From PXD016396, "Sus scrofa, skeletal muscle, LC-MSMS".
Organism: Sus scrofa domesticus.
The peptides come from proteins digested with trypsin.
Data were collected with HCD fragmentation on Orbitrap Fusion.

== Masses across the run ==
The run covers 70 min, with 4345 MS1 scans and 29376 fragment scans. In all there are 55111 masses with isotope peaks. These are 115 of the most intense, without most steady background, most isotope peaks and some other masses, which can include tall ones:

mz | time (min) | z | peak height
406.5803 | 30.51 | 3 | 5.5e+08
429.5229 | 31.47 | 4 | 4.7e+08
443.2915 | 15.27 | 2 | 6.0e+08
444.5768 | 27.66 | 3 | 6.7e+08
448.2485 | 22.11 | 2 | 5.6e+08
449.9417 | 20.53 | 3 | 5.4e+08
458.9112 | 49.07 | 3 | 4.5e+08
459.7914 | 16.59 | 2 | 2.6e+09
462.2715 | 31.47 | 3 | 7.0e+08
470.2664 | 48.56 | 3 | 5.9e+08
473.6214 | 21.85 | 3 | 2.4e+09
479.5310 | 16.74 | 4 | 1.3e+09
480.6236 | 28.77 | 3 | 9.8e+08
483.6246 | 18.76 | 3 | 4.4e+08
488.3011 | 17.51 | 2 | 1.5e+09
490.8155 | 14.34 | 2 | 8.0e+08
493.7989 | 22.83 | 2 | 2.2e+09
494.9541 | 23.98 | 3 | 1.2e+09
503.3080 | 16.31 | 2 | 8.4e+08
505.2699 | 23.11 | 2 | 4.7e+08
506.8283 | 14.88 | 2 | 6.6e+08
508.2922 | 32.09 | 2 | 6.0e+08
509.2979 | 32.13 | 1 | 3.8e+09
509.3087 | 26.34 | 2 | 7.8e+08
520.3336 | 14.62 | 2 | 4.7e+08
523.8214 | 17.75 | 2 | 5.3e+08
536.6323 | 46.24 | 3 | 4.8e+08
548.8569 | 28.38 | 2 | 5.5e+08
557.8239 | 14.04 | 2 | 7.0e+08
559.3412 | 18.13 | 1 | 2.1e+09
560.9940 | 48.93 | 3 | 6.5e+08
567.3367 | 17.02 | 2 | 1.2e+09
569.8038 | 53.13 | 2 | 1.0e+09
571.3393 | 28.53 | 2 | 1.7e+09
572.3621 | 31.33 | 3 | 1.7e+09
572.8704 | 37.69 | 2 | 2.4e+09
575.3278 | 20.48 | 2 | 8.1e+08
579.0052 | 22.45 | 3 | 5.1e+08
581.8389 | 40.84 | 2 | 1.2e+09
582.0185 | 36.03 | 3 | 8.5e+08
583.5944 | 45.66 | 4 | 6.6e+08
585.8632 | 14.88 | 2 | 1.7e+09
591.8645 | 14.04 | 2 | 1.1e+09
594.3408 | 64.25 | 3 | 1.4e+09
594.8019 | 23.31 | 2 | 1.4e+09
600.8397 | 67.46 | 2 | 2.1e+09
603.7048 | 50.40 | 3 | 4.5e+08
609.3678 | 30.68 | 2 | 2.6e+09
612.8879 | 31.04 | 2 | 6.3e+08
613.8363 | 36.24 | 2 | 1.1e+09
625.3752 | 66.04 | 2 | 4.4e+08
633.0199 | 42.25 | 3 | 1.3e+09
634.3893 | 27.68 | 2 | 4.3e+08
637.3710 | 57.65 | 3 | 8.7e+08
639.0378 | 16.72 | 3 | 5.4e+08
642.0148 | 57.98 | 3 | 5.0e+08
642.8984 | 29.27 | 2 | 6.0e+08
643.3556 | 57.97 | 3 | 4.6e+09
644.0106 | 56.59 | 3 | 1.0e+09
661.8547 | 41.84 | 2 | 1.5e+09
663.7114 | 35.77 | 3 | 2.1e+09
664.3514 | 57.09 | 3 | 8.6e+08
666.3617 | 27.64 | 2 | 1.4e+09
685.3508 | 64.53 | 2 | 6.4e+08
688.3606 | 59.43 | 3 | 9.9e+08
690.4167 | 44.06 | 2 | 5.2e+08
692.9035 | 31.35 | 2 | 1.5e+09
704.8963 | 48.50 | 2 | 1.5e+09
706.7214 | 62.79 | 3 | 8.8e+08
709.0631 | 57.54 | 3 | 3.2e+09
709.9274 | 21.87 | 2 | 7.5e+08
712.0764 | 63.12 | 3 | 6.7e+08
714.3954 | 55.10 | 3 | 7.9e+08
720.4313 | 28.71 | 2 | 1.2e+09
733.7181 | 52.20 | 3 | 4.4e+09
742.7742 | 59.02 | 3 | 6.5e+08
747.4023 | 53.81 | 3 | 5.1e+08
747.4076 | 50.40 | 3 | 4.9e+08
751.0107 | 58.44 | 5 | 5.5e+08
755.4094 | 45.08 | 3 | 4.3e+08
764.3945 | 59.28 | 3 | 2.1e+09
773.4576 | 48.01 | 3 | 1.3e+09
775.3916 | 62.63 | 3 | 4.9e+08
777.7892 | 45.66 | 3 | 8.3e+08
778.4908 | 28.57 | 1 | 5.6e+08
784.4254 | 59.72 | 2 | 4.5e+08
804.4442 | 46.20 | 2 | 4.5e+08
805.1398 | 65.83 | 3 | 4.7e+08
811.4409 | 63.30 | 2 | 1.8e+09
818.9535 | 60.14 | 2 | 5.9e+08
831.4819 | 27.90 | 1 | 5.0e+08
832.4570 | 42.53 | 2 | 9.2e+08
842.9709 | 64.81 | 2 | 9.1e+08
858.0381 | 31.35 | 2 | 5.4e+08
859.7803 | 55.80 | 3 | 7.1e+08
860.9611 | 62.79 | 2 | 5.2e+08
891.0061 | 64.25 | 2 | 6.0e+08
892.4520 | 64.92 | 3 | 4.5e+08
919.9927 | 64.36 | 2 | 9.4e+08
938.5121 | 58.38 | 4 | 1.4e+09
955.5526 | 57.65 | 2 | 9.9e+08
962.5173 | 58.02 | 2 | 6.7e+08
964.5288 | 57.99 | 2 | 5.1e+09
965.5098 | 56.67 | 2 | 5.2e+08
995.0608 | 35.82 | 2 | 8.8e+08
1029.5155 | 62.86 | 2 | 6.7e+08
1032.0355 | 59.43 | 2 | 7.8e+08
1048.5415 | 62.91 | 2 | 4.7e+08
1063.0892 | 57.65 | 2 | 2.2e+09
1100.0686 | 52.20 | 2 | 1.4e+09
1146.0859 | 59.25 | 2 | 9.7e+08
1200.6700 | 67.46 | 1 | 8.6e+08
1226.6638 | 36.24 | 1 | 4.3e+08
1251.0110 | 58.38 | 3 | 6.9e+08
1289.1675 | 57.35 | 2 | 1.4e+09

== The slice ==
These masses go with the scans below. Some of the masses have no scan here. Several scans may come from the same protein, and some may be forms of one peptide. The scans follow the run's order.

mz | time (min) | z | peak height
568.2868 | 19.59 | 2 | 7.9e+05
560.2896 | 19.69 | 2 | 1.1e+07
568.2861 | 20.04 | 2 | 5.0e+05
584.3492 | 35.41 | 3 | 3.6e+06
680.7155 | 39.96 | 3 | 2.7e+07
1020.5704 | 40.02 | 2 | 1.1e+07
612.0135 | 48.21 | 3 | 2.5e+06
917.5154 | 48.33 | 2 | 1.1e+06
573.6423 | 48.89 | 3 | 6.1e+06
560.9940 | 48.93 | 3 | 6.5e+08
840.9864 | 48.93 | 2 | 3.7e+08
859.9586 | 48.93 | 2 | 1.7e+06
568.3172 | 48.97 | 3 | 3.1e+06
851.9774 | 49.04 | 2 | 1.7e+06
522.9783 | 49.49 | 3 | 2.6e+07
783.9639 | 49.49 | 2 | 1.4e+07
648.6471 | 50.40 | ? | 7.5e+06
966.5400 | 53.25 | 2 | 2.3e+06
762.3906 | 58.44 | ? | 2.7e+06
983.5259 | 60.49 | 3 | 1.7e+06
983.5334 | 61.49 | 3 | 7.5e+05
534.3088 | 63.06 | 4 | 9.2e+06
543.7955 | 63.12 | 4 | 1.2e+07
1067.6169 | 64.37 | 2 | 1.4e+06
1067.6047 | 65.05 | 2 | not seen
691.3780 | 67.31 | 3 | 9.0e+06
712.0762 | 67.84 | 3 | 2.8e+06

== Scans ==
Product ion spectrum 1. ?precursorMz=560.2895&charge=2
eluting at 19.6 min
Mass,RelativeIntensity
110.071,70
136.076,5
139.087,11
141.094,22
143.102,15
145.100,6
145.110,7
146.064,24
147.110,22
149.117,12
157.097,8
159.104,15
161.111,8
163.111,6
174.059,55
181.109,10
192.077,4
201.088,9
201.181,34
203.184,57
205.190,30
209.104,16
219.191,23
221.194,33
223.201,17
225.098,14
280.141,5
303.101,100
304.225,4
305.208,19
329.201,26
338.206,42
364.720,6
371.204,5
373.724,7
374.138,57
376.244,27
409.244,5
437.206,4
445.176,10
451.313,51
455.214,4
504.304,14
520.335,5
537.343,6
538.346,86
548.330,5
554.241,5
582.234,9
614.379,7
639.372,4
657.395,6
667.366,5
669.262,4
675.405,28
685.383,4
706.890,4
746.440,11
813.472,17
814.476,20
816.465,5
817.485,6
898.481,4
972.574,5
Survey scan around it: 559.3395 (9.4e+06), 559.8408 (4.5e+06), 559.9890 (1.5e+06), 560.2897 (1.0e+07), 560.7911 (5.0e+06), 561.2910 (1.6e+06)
Peptide: [Acetyl]-MEAAHSK[iTRAQ8plex] [very high]
Protein: Calcium-transporting ATPase (ATP2A1, A0A8D1AY45)
What each peak is: b2 at 303.101; y2 at 538.346; imm(H) at 110.071; b3 at 374.138; b1 at 174.059; y1 at 451.313; y3 at 675.405; a1 at 146.064; AH internal at 209.104; HS internal at 225.098; y4 at 746.440; b4 at 445.176; AH-CO internal at 181.109; b5 at 582.234; EA internal at 201.088; y4++ at 373.724; y3-H2O at 657.395; y4-H2O++ at 364.720; y5 at 817.485; y5++ at 409.244; y2-H2O at 520.335; AAH internal at 280.141; a5 at 554.241; b6 at 669.262

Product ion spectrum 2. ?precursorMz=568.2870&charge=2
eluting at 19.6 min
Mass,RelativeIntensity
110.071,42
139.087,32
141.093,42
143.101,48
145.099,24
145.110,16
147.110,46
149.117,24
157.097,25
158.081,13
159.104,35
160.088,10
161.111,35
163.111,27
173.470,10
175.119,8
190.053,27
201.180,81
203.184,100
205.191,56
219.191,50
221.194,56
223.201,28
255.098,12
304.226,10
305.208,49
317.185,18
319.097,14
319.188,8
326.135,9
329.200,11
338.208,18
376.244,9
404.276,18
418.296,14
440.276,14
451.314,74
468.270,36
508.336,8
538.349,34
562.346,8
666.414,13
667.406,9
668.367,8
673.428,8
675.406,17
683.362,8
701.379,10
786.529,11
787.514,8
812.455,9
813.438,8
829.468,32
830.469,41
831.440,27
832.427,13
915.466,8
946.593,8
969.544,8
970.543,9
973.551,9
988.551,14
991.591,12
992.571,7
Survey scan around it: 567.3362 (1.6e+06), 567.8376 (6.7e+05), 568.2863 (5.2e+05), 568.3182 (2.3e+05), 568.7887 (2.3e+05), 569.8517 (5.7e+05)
Compared with scan 1, the neutral mass is about 16.00 Da heavier. The peaks in common include scan 1's y1, y2 and y3. Shifted by that mass: scan 1's b1 to 190.053, b2 to 319.097.
Peptide: [Acetyl]-M[Oxidation]EAAHSK[iTRAQ8plex] [high]
Protein: Calcium-transporting ATPase (ATP2A1, A0A8D1AY45)
What each peak is: y1 at 451.314; imm(H) at 110.071; y2 at 538.349; b1 at 190.053; y3 at 675.406; b2 at 319.097; b2-CH4SO at 255.098; b3-CH4SO at 326.135

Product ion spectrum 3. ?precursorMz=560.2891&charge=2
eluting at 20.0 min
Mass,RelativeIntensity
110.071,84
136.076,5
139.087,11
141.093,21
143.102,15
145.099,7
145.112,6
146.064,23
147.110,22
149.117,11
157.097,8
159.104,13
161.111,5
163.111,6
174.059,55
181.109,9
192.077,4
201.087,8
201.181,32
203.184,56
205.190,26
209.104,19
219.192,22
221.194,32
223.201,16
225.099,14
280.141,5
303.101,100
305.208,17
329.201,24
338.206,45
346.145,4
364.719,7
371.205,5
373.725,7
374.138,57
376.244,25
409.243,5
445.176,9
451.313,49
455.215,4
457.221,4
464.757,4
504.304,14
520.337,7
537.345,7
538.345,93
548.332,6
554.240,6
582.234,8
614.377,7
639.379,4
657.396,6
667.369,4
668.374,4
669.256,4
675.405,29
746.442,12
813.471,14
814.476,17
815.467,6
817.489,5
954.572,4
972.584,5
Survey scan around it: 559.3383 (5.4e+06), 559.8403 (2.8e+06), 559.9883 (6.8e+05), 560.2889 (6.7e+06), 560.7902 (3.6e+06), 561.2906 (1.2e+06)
Same precursor as scan 1 and at about the same time. Shared peaks include scan 1's b6, y1, y2, y3, y4, y4++, y5 and y5++.
Peptide: [Acetyl]-MEAAHSK[iTRAQ8plex] [very high]
Protein: Calcium-transporting ATPase (ATP2A1, A0A8D1AY45)
What each peak is: b2 at 303.101; y2 at 538.345; imm(H) at 110.071; b3 at 374.138; b1 at 174.059; y1 at 451.313; y3 at 675.405; a1 at 146.064; AH internal at 209.104; HS internal at 225.099; y4 at 746.442; AH-CO internal at 181.109; b4 at 445.176; b5 at 582.234; EA internal at 201.087; y4++ at 373.725; y4-H2O++ at 364.719; y2-H2O at 520.337; y3-H2O at 657.396; a5 at 554.240; y5 at 817.489; y5++ at 409.243; AAH internal at 280.141; y6-H2O++ at 464.757; b6 at 669.256; a3 at 346.145

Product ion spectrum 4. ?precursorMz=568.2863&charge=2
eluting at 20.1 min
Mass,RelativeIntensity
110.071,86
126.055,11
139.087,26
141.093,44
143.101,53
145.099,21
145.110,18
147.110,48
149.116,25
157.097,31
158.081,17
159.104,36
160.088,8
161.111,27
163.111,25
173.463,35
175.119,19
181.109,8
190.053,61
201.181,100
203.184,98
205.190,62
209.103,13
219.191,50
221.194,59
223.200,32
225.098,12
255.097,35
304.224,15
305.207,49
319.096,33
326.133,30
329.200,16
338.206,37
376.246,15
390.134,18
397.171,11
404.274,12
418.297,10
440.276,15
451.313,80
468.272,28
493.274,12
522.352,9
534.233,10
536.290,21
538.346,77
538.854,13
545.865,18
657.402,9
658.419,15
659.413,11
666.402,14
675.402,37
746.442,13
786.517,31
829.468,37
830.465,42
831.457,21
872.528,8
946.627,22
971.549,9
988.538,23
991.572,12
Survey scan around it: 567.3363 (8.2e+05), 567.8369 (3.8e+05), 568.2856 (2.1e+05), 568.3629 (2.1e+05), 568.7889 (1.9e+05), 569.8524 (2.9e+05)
The same precursor as scan 2 and at about the same time. Shared peaks include scan 2's b1, b2, y1, y2 and y3.
Peptide: [Acetyl]-M[Oxidation]EAAHSK[iTRAQ8plex] [very high]
Protein: Calcium-transporting ATPase (ATP2A1, A0A8D1AY45)
What each peak is: imm(H) at 110.071; y1 at 451.313; y2 at 538.346; b1 at 190.053; y3 at 675.402; b2-CH4SO at 255.097; b2 at 319.096; b3-CH4SO at 326.133; p-CH4SO++ at 536.290; b3 at 390.134; y4 at 746.442; b4-CH4SO at 397.171; y3-H2O at 657.402

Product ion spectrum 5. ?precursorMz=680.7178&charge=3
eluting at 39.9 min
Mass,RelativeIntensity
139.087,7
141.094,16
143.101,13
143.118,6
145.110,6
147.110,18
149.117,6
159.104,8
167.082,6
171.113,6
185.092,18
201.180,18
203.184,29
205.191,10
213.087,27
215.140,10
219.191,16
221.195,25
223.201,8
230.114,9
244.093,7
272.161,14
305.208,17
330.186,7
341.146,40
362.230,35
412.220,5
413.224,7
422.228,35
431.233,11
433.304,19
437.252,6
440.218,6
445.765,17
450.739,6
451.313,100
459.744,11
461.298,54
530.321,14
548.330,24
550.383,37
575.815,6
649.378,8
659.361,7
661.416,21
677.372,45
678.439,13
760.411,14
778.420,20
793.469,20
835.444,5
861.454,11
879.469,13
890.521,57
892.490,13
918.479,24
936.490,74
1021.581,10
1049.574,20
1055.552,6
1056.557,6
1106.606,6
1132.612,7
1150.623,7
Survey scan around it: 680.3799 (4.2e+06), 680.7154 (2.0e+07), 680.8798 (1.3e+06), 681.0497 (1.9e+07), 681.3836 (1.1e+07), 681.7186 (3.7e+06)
Peptide: [iTRAQ8plex]-GVSETTGLTPDQVK[iTRAQ8plex] [very high]
Protein: Calcium-transporting ATPase (ATP2A1, A0A8D1AY45)
What each peak is: y1 at 451.313; b7 at 936.490; y5 at 890.521; b2 at 461.298; b4 at 677.372; PDQ internal at 341.146; y2 at 550.383; b1 at 362.230; PD internal at 213.087; b3 at 548.330; b7-H2O at 918.479; y3-NH3 at 661.416; b5 at 778.420; y4 at 793.469; b8 at 1049.574; a2 at 433.304; PD-CO internal at 185.092; y5++ at 445.765; TGL internal at 272.161; b5-H2O at 760.411; b3-H2O at 530.321; b6 at 879.469; y3 at 678.439; b6-H2O at 861.454; a8 at 1021.581; a4 at 649.378; b4-H2O at 659.361; b9-H2O at 1132.612; b9 at 1150.623; DQ internal at 244.093; GL internal at 171.113; GL-CO internal at 143.118; y5-NH3++ at 437.252

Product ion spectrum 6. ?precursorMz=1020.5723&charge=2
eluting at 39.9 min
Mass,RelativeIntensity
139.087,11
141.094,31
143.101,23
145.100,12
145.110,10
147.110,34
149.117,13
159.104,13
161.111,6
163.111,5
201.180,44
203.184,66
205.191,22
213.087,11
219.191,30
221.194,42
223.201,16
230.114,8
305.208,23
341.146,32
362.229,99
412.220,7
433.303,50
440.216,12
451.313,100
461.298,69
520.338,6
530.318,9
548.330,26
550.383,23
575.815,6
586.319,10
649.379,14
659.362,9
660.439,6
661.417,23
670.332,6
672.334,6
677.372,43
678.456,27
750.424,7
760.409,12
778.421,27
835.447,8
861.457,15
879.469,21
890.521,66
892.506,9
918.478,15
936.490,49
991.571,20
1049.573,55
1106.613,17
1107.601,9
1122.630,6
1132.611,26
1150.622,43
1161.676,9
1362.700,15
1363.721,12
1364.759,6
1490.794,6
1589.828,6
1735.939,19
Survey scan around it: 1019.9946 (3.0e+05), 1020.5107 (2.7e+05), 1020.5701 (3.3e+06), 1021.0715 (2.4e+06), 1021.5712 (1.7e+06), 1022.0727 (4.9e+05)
The same neutral mass as scan 5, in a different charge state and at about the same time. The peaks in common include scan 5's b5, b6, b7, b8, b9, y1, y2 and y5.
Peptide: [iTRAQ8plex]-GVSETTGLTPDQVK[iTRAQ8plex] [very high]
Protein: Calcium-transporting ATPase (ATP2A1, A0A8D1AY45)
What each peak is: y1 at 451.313; b1 at 362.229; b2 at 461.298; y5 at 890.521; b8 at 1049.573; a2 at 433.303; b7 at 936.490; b4 at 677.372; b9 at 1150.622; PDQ internal at 341.146; b5 at 778.421; b3 at 548.330; b9-H2O at 1132.611; y3-NH3 at 661.417; y2 at 550.383; b6 at 879.469; y6 at 991.571; b6-H2O at 861.457; b11 at 1362.700; b7-H2O at 918.478; a4 at 649.379; b5-H2O at 760.409; PD internal at 213.087; y8 at 1161.676; b3-H2O at 530.318; b4-H2O at 659.362; a5 at 750.424; a9 at 1122.630; b13 at 1589.828; a3 at 520.338

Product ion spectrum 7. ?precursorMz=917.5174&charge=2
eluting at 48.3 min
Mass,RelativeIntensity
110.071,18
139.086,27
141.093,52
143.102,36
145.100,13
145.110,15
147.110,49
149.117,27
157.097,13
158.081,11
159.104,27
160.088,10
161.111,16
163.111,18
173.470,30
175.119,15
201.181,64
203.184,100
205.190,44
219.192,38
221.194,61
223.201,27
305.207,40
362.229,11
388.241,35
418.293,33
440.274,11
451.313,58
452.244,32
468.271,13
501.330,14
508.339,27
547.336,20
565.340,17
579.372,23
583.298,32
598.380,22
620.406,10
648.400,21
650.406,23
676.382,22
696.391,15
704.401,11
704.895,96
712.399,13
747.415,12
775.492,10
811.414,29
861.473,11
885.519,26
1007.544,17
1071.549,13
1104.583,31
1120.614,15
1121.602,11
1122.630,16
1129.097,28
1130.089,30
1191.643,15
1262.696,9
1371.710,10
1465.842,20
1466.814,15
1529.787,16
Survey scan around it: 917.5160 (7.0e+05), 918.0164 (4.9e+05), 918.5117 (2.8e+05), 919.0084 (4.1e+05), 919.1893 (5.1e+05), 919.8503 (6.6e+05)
Peptide: [iTRAQ8plex]-M[Oxidation]LFSGTNIAAGK[iTRAQ8plex] [high]
Protein: Calcium-transporting ATPase (ATP2A1, A0A8D1AY45)
What each peak is: y1 at 451.313; b1 at 452.244; y2 at 508.339; p-CH4SO++ at 885.519; y4 at 650.406; y3 at 579.372; b3-CH4SO at 648.400; b7-CH4SO at 1007.544; b2 at 565.340; y9 at 1122.630; b8-CH4SO at 1120.614; b2-CH4SO at 501.330; b7 at 1071.549; b3 at 712.399; b10-CH4SO at 1262.696

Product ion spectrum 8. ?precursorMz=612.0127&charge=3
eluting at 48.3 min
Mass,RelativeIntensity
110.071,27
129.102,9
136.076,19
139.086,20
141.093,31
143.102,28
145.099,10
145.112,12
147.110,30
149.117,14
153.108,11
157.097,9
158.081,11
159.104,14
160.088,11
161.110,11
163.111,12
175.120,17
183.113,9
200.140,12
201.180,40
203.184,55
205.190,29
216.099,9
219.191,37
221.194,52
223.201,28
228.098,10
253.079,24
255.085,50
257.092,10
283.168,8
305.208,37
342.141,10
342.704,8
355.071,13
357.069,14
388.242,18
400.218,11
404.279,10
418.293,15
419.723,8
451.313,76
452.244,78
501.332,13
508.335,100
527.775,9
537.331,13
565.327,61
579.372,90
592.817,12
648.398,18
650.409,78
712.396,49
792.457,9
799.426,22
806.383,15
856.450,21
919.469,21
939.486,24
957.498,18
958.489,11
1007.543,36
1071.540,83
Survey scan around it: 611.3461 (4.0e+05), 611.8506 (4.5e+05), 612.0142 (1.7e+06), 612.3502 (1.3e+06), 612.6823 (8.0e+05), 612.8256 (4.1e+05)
The same neutral mass as scan 7, in a different charge state and at about the same time. Recurring here: scan 7's b1, b2, b3, b7, y1, y2, y3 and y4.
Peptide: [iTRAQ8plex]-M[Oxidation]LFSGTNIAAGK[iTRAQ8plex] [very high]
Protein: Calcium-transporting ATPase (ATP2A1, A0A8D1AY45)
What each peak is: y2 at 508.335; y3 at 579.372; b7 at 1071.540; y4 at 650.409; b1 at 452.244; y1 at 451.313; b2 at 565.327; b3 at 712.396; tag ion at 305.208; b7-CH4SO at 1007.543; b6-H2O at 939.486; b4 at 799.426; b5 at 856.450; b6 at 957.498; b3-CH4SO at 648.398; a2 at 537.331; b2-CH4SO at 501.332; TNIA internal at 400.218

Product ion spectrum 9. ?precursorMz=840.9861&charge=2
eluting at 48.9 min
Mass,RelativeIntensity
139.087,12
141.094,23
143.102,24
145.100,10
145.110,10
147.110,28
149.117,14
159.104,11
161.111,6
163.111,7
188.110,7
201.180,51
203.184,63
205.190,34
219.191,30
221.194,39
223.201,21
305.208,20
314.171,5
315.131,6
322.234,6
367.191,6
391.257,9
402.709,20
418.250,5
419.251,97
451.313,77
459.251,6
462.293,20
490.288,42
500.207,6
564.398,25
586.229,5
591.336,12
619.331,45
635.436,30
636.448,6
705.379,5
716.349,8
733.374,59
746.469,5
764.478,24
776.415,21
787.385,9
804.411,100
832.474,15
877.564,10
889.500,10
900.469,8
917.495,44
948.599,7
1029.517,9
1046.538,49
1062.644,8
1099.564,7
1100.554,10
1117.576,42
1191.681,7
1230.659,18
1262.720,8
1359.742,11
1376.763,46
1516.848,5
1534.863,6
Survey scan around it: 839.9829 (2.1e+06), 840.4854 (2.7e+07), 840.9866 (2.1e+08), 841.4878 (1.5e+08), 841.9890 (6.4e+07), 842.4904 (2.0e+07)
Peptide: [iTRAQ8plex]-NAENAIEALK[iTRAQ8plex] [very high]
Protein: Calcium-transporting ATPase (ATP2A1, A0A8D1AY45) (or a close relative)
What each peak is: b5 at 804.411; b1 at 419.251; y1 at 451.313; b4 at 733.374; b7 at 1046.538; b3 at 619.331; b6 at 917.495; b8 at 1117.576; b2 at 490.288; y3 at 635.436; y2 at 564.398; y4 at 764.478; a5 at 776.415; a2 at 462.293; b9 at 1230.659; p-NH3++ at 832.474; a3 at 591.336; y5 at 877.564; a6 at 889.500; b8-NH3 at 1100.554; b5-NH3 at 787.385; a1 at 391.257; b7-NH3 at 1029.517; y9 at 1262.720; b6-NH3 at 900.469; y7 at 1062.644; b4-NH3 at 716.349; y8 at 1191.681; y6 at 948.599; b8-H2O at 1099.564; AEN internal at 315.131; y4-H2O at 746.469; a4 at 705.379; AIE internal at 314.171

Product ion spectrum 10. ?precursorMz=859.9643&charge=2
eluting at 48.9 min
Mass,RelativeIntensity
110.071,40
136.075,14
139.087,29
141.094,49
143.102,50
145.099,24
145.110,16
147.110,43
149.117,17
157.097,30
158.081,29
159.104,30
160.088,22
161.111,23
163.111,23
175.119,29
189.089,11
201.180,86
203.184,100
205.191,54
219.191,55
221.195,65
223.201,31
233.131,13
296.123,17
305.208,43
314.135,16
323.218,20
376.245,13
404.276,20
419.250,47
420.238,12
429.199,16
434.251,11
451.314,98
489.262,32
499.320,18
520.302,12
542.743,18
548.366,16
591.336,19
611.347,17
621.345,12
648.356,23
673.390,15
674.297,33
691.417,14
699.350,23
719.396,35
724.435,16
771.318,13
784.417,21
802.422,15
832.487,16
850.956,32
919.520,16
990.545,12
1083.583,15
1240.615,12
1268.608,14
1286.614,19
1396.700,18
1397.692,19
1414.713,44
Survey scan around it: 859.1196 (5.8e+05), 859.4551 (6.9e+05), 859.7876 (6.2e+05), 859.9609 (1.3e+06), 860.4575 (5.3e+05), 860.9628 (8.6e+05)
Peptide: unidentified

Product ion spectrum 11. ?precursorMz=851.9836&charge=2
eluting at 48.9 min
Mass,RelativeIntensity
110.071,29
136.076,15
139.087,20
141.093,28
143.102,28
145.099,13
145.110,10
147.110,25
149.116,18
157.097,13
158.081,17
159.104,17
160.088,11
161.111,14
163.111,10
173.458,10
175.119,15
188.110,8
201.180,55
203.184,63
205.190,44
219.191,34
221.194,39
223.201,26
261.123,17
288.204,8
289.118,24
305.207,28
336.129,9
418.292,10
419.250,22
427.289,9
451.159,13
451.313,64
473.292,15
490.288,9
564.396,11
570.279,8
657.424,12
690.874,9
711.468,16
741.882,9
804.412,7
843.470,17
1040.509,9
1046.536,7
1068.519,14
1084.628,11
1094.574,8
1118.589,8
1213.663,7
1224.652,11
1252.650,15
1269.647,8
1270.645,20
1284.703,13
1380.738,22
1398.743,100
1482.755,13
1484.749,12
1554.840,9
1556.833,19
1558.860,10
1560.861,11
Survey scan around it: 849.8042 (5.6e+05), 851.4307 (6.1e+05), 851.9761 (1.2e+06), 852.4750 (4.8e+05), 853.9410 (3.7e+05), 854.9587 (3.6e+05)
Compared with scan 9, the neutral mass is about 22.00 Da heavier. Shared peaks include scan 9's b1, b2, b5, y1 and y2. Moved by the same mass: scan 9's b7 to 1068.519, b9 to 1252.650, y7 to 1084.628, y8 to 1213.663, y9 to 1284.703.
Peptide: [iTRAQ8plex]-NAENAIEALK[iTRAQ8plex] with a sodium ion in place of a proton (+21.982 Da) (unlocalised) [high]
Protein: Calcium-transporting ATPase (ATP2A1, A0A8D1AY45) (or a close relative)
What each peak is: y1 at 451.313; b1 at 419.250; p-NH3++ at 843.470; b9 at 1252.650; b7 at 1068.519; y9 at 1284.703; y7 at 1084.628; y2 at 564.396; b2 at 490.288; y8 at 1213.663; b5 at 804.412

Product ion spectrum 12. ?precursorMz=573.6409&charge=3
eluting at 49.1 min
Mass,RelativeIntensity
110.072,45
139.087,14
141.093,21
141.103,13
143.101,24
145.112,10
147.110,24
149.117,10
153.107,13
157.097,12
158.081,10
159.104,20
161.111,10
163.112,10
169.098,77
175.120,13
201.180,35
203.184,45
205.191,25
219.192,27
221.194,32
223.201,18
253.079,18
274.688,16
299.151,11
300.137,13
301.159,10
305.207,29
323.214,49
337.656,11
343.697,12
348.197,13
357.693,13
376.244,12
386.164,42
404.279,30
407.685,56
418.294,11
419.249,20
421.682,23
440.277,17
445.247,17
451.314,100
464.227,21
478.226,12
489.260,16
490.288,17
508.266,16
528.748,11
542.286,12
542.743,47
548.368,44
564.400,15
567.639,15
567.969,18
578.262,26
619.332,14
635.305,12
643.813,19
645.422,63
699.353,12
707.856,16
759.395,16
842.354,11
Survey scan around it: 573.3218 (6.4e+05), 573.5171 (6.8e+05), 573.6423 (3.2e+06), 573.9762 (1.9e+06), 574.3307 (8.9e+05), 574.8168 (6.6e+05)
Peptide: no confident match

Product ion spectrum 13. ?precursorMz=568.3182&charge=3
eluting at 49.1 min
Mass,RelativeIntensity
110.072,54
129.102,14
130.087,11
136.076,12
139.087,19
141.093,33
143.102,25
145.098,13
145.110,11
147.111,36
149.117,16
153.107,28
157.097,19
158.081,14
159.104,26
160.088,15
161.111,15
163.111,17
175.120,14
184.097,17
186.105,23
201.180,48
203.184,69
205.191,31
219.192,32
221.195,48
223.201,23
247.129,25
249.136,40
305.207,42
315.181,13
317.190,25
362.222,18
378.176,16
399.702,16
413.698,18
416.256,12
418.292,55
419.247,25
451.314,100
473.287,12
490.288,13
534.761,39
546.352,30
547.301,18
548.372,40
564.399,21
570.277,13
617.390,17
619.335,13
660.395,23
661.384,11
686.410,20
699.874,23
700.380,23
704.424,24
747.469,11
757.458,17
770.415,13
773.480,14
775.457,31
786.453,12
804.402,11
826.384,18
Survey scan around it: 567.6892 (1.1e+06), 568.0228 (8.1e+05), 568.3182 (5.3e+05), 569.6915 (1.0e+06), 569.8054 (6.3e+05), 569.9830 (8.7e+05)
Peptide: no peptide assigned

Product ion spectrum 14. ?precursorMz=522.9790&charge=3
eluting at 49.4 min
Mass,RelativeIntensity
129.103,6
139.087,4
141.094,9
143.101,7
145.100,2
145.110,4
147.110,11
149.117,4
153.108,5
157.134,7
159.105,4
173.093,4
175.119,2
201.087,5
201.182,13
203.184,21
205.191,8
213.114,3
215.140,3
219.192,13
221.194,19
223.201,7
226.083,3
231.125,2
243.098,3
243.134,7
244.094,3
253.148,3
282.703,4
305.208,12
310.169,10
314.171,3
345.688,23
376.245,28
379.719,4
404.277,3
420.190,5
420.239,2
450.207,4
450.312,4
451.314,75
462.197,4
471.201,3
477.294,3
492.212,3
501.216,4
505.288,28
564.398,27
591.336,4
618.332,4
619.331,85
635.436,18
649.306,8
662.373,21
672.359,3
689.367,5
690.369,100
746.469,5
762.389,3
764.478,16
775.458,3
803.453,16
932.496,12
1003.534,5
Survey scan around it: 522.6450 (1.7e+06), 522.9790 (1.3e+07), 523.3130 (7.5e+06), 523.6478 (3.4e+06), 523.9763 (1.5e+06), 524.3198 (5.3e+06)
Compared with scan 9, this peptide measures about 114.04 Da lighter. Shared peaks include scan 9's y1, y2, y3 and y4. Moved by the same mass: scan 9's b2 to 376.245 (b1 here), b3 to 505.288 (b2 here), b4 to 619.331 (b3 here), b5 to 690.369 (b4 here), b6 to 803.453 (b5 here).
Peptide: [iTRAQ8plex]-AENAIEALK[iTRAQ8plex] [very high]
Protein: Calcium-transporting ATPase (ATP2A1, A0A8D1AY45) (or a close relative)
What each peak is: b4 at 690.369; b3 at 619.331; y1 at 451.314; b2 at 505.288; b1 at 376.245; y2 at 564.398; a4 at 662.373; y3 at 635.436; y4 at 764.478; b5 at 803.453; b6 at 932.496; IE internal at 243.134; b7 at 1003.534; y4-H2O at 746.469; EA internal at 201.087; EA-CO internal at 173.093; a3 at 591.336; y2++ at 282.703; EN-H2O internal at 226.083; a2 at 477.294; a5 at 775.458; b4-H2O at 672.359; IE-CO internal at 215.140; EN internal at 244.094; AIE internal at 314.171

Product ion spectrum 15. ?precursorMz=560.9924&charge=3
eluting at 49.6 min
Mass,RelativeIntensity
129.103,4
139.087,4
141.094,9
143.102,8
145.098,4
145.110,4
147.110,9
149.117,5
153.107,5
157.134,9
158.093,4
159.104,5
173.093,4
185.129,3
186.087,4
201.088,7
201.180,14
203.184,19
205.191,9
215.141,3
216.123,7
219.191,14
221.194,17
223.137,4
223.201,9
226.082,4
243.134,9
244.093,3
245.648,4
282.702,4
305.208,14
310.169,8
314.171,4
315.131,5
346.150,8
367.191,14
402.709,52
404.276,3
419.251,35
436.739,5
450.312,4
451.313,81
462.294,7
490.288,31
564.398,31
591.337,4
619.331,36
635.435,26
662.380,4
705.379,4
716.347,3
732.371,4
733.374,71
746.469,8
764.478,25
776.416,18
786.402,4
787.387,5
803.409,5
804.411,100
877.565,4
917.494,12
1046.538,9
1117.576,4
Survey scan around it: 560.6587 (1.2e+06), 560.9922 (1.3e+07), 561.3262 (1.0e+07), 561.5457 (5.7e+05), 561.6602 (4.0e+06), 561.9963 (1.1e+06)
The same neutral mass as scan 9, at another charge. The peaks in common include scan 9's b6, b7, b8, y1, y2, y3, y4 and y5.
Peptide: [iTRAQ8plex]-NAENAIEALK[iTRAQ8plex] [very high]
Protein: Calcium-transporting ATPase (ATP2A1, A0A8D1AY45) (or a close relative)
What each peak is: b5 at 804.411; y1 at 451.313; b4 at 733.374; b3 at 619.331; b1 at 419.251; b2 at 490.288; y2 at 564.398; y3 at 635.435; y4 at 764.478; a5 at 776.416; b6 at 917.494; b7 at 1046.538; IE internal at 243.134; y4-H2O at 746.469; AE internal at 201.088; a2 at 462.294; b5-NH3 at 787.387; b8 at 1117.576; AE-CO internal at 173.093; y2++ at 282.702; a4 at 705.379; EN-H2O internal at 226.082; NA internal at 186.087; y5 at 877.565; a3 at 591.337; b5-H2O at 786.402; AIE internal at 314.171; NA-CO internal at 158.093; b4-NH3 at 716.347; EN internal at 244.093

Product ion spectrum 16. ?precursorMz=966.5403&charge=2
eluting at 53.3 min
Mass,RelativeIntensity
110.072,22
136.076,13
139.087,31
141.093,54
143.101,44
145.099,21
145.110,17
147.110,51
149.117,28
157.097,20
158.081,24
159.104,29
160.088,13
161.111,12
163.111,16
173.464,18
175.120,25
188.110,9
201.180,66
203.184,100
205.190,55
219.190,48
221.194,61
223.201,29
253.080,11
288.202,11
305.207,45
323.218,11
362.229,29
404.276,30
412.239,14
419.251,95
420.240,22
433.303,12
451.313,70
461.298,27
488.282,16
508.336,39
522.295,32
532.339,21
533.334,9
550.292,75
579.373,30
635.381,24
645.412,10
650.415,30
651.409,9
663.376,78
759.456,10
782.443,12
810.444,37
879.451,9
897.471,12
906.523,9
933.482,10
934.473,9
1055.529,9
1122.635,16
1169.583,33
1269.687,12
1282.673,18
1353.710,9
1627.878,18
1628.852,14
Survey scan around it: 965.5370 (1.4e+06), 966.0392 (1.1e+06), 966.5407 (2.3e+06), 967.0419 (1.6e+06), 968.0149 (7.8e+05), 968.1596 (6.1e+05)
Compared with scan 7, this peptide measures about 98.05 Da heavier. Shared peaks include scan 7's y1, y2, y3, y4 and y9. Shifted by that mass: that scan's b1 to 550.292 (b2 here), b2 to 663.376 (b3 here), b3 to 810.444 (b4 here), b7 to 1169.583 (b8 here).
Peptide: [iTRAQ8plex]-NMLFSGTNIAAGK[iTRAQ8plex] [very high]
Protein: Calcium-transporting ATPase (ATP2A1, A0A8D1AY45)
What each peak is: b1 at 419.251; b3 at 663.376; b2 at 550.292; y1 at 451.313; y2 at 508.336; b4 at 810.444; b8 at 1169.583; a2 at 522.295; y3 at 579.373; y4 at 650.415; a3 at 635.381; b9 at 1282.673; y9 at 1122.635; b5 at 897.471; a4 at 782.443; y10 at 1269.687; y1-H2O at 433.303; b10 at 1353.710; b7 at 1055.529; b5-H2O at 879.451

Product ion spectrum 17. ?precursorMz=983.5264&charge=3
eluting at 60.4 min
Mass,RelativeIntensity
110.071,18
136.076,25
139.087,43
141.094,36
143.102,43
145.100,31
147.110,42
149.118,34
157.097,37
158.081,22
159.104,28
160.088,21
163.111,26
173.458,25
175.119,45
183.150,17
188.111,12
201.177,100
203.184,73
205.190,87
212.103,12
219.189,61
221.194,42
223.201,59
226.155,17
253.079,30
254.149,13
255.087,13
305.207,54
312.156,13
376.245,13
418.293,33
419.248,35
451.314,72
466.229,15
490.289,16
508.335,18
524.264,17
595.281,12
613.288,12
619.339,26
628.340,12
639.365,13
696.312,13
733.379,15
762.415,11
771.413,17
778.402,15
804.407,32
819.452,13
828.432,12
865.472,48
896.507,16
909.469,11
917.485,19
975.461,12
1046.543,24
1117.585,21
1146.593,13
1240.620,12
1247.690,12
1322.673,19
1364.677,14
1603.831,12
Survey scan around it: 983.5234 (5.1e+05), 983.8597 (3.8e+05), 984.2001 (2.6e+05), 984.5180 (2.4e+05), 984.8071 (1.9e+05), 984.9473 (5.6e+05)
Relative to scan 9, the neutral mass is about 1267.60 Da heavier. Recurring here: that scan's b2, b3, b4, b5, b6, b7, b8 and y1.
Peptide: [iTRAQ8plex]-NAENAIEALK[iTRAQ8plex]EYEPEMGK[iTRAQ8plex] [very high]
Protein: Calcium-transporting ATPase (ATP2A1, A0A8D1AY45) (or a close relative)
What each peak is: y1 at 451.314; y5 at 865.472; b1 at 419.248; b5 at 804.407; b3 at 619.339; imm(Y) at 136.076; b7 at 1046.543; b8 at 1117.585; b6 at 917.485; y2 at 508.335; b11++ at 896.507; b2 at 490.289; b4 at 733.379; b15-H2O++ at 1146.593; y3 at 639.365; b17-H2O++ at 1240.620

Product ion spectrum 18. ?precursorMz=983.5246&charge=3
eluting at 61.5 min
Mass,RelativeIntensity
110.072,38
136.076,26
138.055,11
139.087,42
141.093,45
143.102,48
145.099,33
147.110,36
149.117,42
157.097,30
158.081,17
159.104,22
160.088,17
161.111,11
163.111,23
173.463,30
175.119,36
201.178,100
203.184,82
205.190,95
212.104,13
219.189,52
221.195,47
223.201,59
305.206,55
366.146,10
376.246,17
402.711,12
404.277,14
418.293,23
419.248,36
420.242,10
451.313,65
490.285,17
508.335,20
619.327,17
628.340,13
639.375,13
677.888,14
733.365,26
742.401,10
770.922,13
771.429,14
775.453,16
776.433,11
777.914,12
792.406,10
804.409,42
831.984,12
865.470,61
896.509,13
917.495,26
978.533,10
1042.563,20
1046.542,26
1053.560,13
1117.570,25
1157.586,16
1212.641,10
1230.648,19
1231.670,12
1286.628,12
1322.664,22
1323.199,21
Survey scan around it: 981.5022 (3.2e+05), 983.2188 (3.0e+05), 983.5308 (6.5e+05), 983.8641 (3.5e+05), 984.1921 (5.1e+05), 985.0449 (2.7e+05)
The same precursor as scan 17. The peaks in common include scan 17's b6, b7, b8, b11++, y1, y2, y3 and y5.
Peptide: [iTRAQ8plex]-NAENAIEALK[iTRAQ8plex]EYEPEMGK[iTRAQ8plex] [very high]
Protein: Calcium-transporting ATPase (ATP2A1, A0A8D1AY45) (or a close relative)
What each peak is: y1 at 451.313; y5 at 865.470; b5 at 804.409; b1 at 419.248; b6 at 917.495; b4 at 733.365; imm(Y) at 136.076; b7 at 1046.542; b8 at 1117.570; b13++ at 1042.563; y2 at 508.335; b9 at 1230.648; b2 at 490.285; b3 at 619.327; y7 at 1157.586; y3 at 639.375; b11++ at 896.509; y8 at 1286.628; b10++ at 831.984; b9-H2O at 1212.641

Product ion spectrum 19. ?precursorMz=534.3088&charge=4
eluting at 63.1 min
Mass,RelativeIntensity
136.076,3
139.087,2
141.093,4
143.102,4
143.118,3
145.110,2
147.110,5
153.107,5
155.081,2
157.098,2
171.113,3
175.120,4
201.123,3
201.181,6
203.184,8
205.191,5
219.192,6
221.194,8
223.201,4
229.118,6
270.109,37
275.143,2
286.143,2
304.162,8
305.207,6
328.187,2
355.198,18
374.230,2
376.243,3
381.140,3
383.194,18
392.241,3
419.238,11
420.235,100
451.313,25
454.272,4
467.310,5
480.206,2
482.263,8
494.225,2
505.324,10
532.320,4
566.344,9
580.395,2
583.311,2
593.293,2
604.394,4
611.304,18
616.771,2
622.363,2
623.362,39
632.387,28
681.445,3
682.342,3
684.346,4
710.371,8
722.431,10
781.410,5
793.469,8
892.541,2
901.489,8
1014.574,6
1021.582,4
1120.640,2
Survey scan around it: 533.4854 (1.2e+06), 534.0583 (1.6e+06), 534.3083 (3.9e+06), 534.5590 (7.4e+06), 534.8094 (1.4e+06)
Peptide: [iTRAQ8plex]-DIVPGDIVEVAVGDK[iTRAQ8plex] [very high]
Protein: Calcium-transporting ATPase (ATP2A1, A0A8D1AY45)
What each peak is: b1 at 420.235; y3 at 623.362; PGD internal at 270.109; b3 at 632.387; y1 at 451.313; PGDIVE internal at 611.304; PGDI internal at 383.194; y4 at 722.431; a2 at 505.324; y2 at 566.344; b6 at 901.489; y5 at 793.469; b7 at 1014.574; DI internal at 229.118; a3 at 604.394; y7 at 1021.582; VA-CO internal at 143.118; DI-CO internal at 201.123; a1 at 392.241; VA internal at 171.113; DIV internal at 328.187; y6 at 892.541; PG internal at 155.081; VG internal at 157.098; y8 at 1120.640

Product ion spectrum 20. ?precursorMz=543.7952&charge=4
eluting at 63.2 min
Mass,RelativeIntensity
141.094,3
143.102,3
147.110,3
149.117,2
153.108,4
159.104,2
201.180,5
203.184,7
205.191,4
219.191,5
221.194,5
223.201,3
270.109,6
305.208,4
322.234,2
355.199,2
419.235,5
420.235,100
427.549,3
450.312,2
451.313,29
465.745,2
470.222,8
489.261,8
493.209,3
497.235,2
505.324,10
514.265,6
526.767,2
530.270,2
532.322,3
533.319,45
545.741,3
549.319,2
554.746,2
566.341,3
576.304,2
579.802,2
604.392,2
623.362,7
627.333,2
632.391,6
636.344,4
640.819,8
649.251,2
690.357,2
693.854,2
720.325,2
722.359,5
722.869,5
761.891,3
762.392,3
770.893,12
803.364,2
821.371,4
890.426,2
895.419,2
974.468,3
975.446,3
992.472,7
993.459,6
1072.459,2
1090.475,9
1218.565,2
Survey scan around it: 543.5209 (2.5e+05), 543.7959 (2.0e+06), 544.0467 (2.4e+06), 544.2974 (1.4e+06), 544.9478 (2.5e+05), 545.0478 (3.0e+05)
Peptide: no reliable match

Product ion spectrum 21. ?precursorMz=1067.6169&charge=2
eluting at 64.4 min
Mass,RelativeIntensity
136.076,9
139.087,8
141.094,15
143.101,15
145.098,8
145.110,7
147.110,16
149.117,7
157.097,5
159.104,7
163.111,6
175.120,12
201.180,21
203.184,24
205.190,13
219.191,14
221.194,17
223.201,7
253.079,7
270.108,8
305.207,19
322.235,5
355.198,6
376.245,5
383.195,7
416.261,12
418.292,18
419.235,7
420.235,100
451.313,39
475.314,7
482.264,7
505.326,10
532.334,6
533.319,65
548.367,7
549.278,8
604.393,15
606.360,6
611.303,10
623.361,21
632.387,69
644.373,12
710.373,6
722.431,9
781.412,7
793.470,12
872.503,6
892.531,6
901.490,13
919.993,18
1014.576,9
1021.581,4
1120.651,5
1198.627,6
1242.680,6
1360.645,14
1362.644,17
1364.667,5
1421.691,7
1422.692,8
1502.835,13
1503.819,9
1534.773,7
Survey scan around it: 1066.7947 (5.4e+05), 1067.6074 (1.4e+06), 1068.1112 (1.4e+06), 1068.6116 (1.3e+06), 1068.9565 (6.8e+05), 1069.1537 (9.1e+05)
Same neutral mass as scan 19, in a different charge state. Recurring here: that scan's b7, y1, y3, y4, y5, y6, y7 and y8.
Peptide: [iTRAQ8plex]-DIVPGDIVEVAVGDK[iTRAQ8plex] [very high]
Protein: Calcium-transporting ATPase (ATP2A1, A0A8D1AY45)
What each peak is: b1 at 420.235; b3 at 632.387; b2 at 533.319; y1 at 451.313; y3 at 623.361; a3 at 604.393; y12 at 1502.835; b6 at 901.490; y5 at 793.470; a2 at 505.326; PGDIVE internal at 611.303; y4 at 722.431; b7 at 1014.576; PGD internal at 270.108; y6 at 892.531; b9 at 1242.680; y8 at 1120.651; VG internal at 157.097; y7 at 1021.581

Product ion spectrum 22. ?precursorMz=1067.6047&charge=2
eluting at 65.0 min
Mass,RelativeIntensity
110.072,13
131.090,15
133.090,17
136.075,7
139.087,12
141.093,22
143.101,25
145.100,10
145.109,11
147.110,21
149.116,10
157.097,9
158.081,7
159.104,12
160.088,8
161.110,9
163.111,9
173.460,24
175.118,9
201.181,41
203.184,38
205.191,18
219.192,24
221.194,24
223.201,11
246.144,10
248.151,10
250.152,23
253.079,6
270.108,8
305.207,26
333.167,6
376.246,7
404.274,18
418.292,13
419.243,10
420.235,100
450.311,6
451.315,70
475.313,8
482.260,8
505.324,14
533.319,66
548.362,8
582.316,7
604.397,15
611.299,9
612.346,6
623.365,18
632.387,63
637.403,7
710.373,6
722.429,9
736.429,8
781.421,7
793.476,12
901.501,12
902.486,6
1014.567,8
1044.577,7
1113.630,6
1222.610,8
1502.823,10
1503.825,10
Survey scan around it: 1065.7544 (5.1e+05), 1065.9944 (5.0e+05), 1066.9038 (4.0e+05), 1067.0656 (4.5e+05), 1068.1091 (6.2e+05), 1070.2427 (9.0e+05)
Same neutral mass as scan 19, at another charge, but 2 min later. Recurring here: scan 19's b1, b3, b7, y1, y3, y4 and y5.
Peptide: [iTRAQ8plex]-DIVPGDIVEVAVGDK[iTRAQ8plex] [very high]
Protein: Calcium-transporting ATPase (ATP2A1, A0A8D1AY45)
What each peak is: b1 at 420.235; y1 at 451.315; b2 at 533.319; b3 at 632.387; tag ion at 305.207; y3 at 623.365; a3 at 604.397; a2 at 505.324; y5 at 793.476; y12 13C at 1503.825; y12 at 1502.823; PGDIVE internal at 611.299; y4 at 722.429; PGD internal at 270.108; b7 at 1014.567; PGDIV internal at 482.260; b8 at 1113.630

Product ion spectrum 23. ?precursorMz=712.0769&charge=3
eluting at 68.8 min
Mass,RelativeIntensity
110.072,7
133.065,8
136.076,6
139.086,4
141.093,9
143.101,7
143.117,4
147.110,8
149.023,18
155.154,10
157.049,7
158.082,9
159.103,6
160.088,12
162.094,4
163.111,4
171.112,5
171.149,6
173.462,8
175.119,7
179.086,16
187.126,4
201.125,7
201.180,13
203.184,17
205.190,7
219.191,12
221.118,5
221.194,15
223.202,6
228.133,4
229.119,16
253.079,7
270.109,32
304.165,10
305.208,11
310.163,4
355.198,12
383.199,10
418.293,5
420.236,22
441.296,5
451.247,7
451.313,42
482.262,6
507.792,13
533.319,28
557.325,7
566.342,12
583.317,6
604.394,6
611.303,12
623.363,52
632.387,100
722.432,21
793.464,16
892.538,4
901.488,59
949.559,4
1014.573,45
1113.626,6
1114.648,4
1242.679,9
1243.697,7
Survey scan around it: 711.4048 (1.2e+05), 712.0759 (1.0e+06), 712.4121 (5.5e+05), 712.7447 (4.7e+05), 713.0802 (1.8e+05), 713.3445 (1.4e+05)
Same neutral mass as scan 19, at another charge, but 6 min later. The peaks in common include that scan's b6, b7, y1, y2, y3, y4, y5 and y6.
Peptide: [iTRAQ8plex]-DIVPGDIVEVAVGDK[iTRAQ8plex] [very high]
Protein: Calcium-transporting ATPase (ATP2A1, A0A8D1AY45)
What each peak is: b3 at 632.387; b6 at 901.488; y3 at 623.363; b7 at 1014.573; y1 at 451.313; PGD internal at 270.109; b2 at 533.319; b1 at 420.236; y4 at 722.432; y5 at 793.464; DI internal at 229.119; y2 at 566.342; PGDIVE internal at 611.303; tag ion at 305.208; b9 at 1242.679; b8 at 1113.626; a3 at 604.394; VA internal at 171.112; VA-CO internal at 143.117; y6 at 892.538; AVG internal at 228.133

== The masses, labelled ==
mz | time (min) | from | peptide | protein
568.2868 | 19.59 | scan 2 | [Acetyl]-M[Oxidation]EAAHSK[iTRAQ8plex] | ATP2A1
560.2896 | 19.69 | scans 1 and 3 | [Acetyl]-MEAAHSK[iTRAQ8plex] | ATP2A1
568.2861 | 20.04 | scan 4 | [Acetyl]-M[Oxidation]EAAHSK[iTRAQ8plex] | ATP2A1
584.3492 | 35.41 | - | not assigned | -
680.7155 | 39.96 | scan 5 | [iTRAQ8plex]-GVSETTGLTPDQVK[iTRAQ8plex] | ATP2A1
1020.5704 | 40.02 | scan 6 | [iTRAQ8plex]-GVSETTGLTPDQVK[iTRAQ8plex] | ATP2A1
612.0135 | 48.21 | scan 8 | [iTRAQ8plex]-M[Oxidation]LFSGTNIAAGK[iTRAQ8plex] | ATP2A1
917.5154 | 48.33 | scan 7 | [iTRAQ8plex]-M[Oxidation]LFSGTNIAAGK[iTRAQ8plex] | ATP2A1
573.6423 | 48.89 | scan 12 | not assigned | -
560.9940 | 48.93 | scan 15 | [iTRAQ8plex]-NAENAIEALK[iTRAQ8plex] | ATP2A1 (or a close relative)
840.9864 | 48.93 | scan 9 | [iTRAQ8plex]-NAENAIEALK[iTRAQ8plex] | ATP2A1 (or a close relative)
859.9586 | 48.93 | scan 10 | not assigned | -
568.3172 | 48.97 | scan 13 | not assigned | -
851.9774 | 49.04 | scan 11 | [iTRAQ8plex]-NAENAIEALK[iTRAQ8plex] plus a sodium ion in place of a proton (+21.982 Da), site not determined | ATP2A1 (or a close relative)
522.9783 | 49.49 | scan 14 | [iTRAQ8plex]-AENAIEALK[iTRAQ8plex] | ATP2A1 (or a close relative)
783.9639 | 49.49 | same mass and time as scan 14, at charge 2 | [iTRAQ8plex]-AENAIEALK[iTRAQ8plex] | ATP2A1 (or a close relative)
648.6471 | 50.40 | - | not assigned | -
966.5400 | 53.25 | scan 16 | [iTRAQ8plex]-NMLFSGTNIAAGK[iTRAQ8plex] | ATP2A1
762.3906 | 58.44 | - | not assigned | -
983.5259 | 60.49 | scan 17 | [iTRAQ8plex]-NAENAIEALK[iTRAQ8plex]EYEPEMGK[iTRAQ8plex] | ATP2A1 (or a close relative)
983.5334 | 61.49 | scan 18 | [iTRAQ8plex]-NAENAIEALK[iTRAQ8plex]EYEPEMGK[iTRAQ8plex] | ATP2A1 (or a close relative)
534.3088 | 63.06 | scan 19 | [iTRAQ8plex]-DIVPGDIVEVAVGDK[iTRAQ8plex] | ATP2A1
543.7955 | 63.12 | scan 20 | not assigned | -
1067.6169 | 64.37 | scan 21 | [iTRAQ8plex]-DIVPGDIVEVAVGDK[iTRAQ8plex] | ATP2A1
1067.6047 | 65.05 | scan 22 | [iTRAQ8plex]-DIVPGDIVEVAVGDK[iTRAQ8plex] | ATP2A1
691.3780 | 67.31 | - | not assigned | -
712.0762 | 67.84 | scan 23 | [iTRAQ8plex]-DIVPGDIVEVAVGDK[iTRAQ8plex] | ATP2A1

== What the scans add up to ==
- Scans 1, 2, 3, 4, 5, 6, 7, 8, 9, 11, 14, 15, 16, 17, 18, 19, 21, 22 and 23: 8 peptides of Calcium-transporting ATPase (ATP2A1, A0A8D1AY45). These scans cover residues 1-7, 17-30, 111-128, 144-158 and 206-218 of its 1078 residues. 3 of the peptides could also come from a close relative.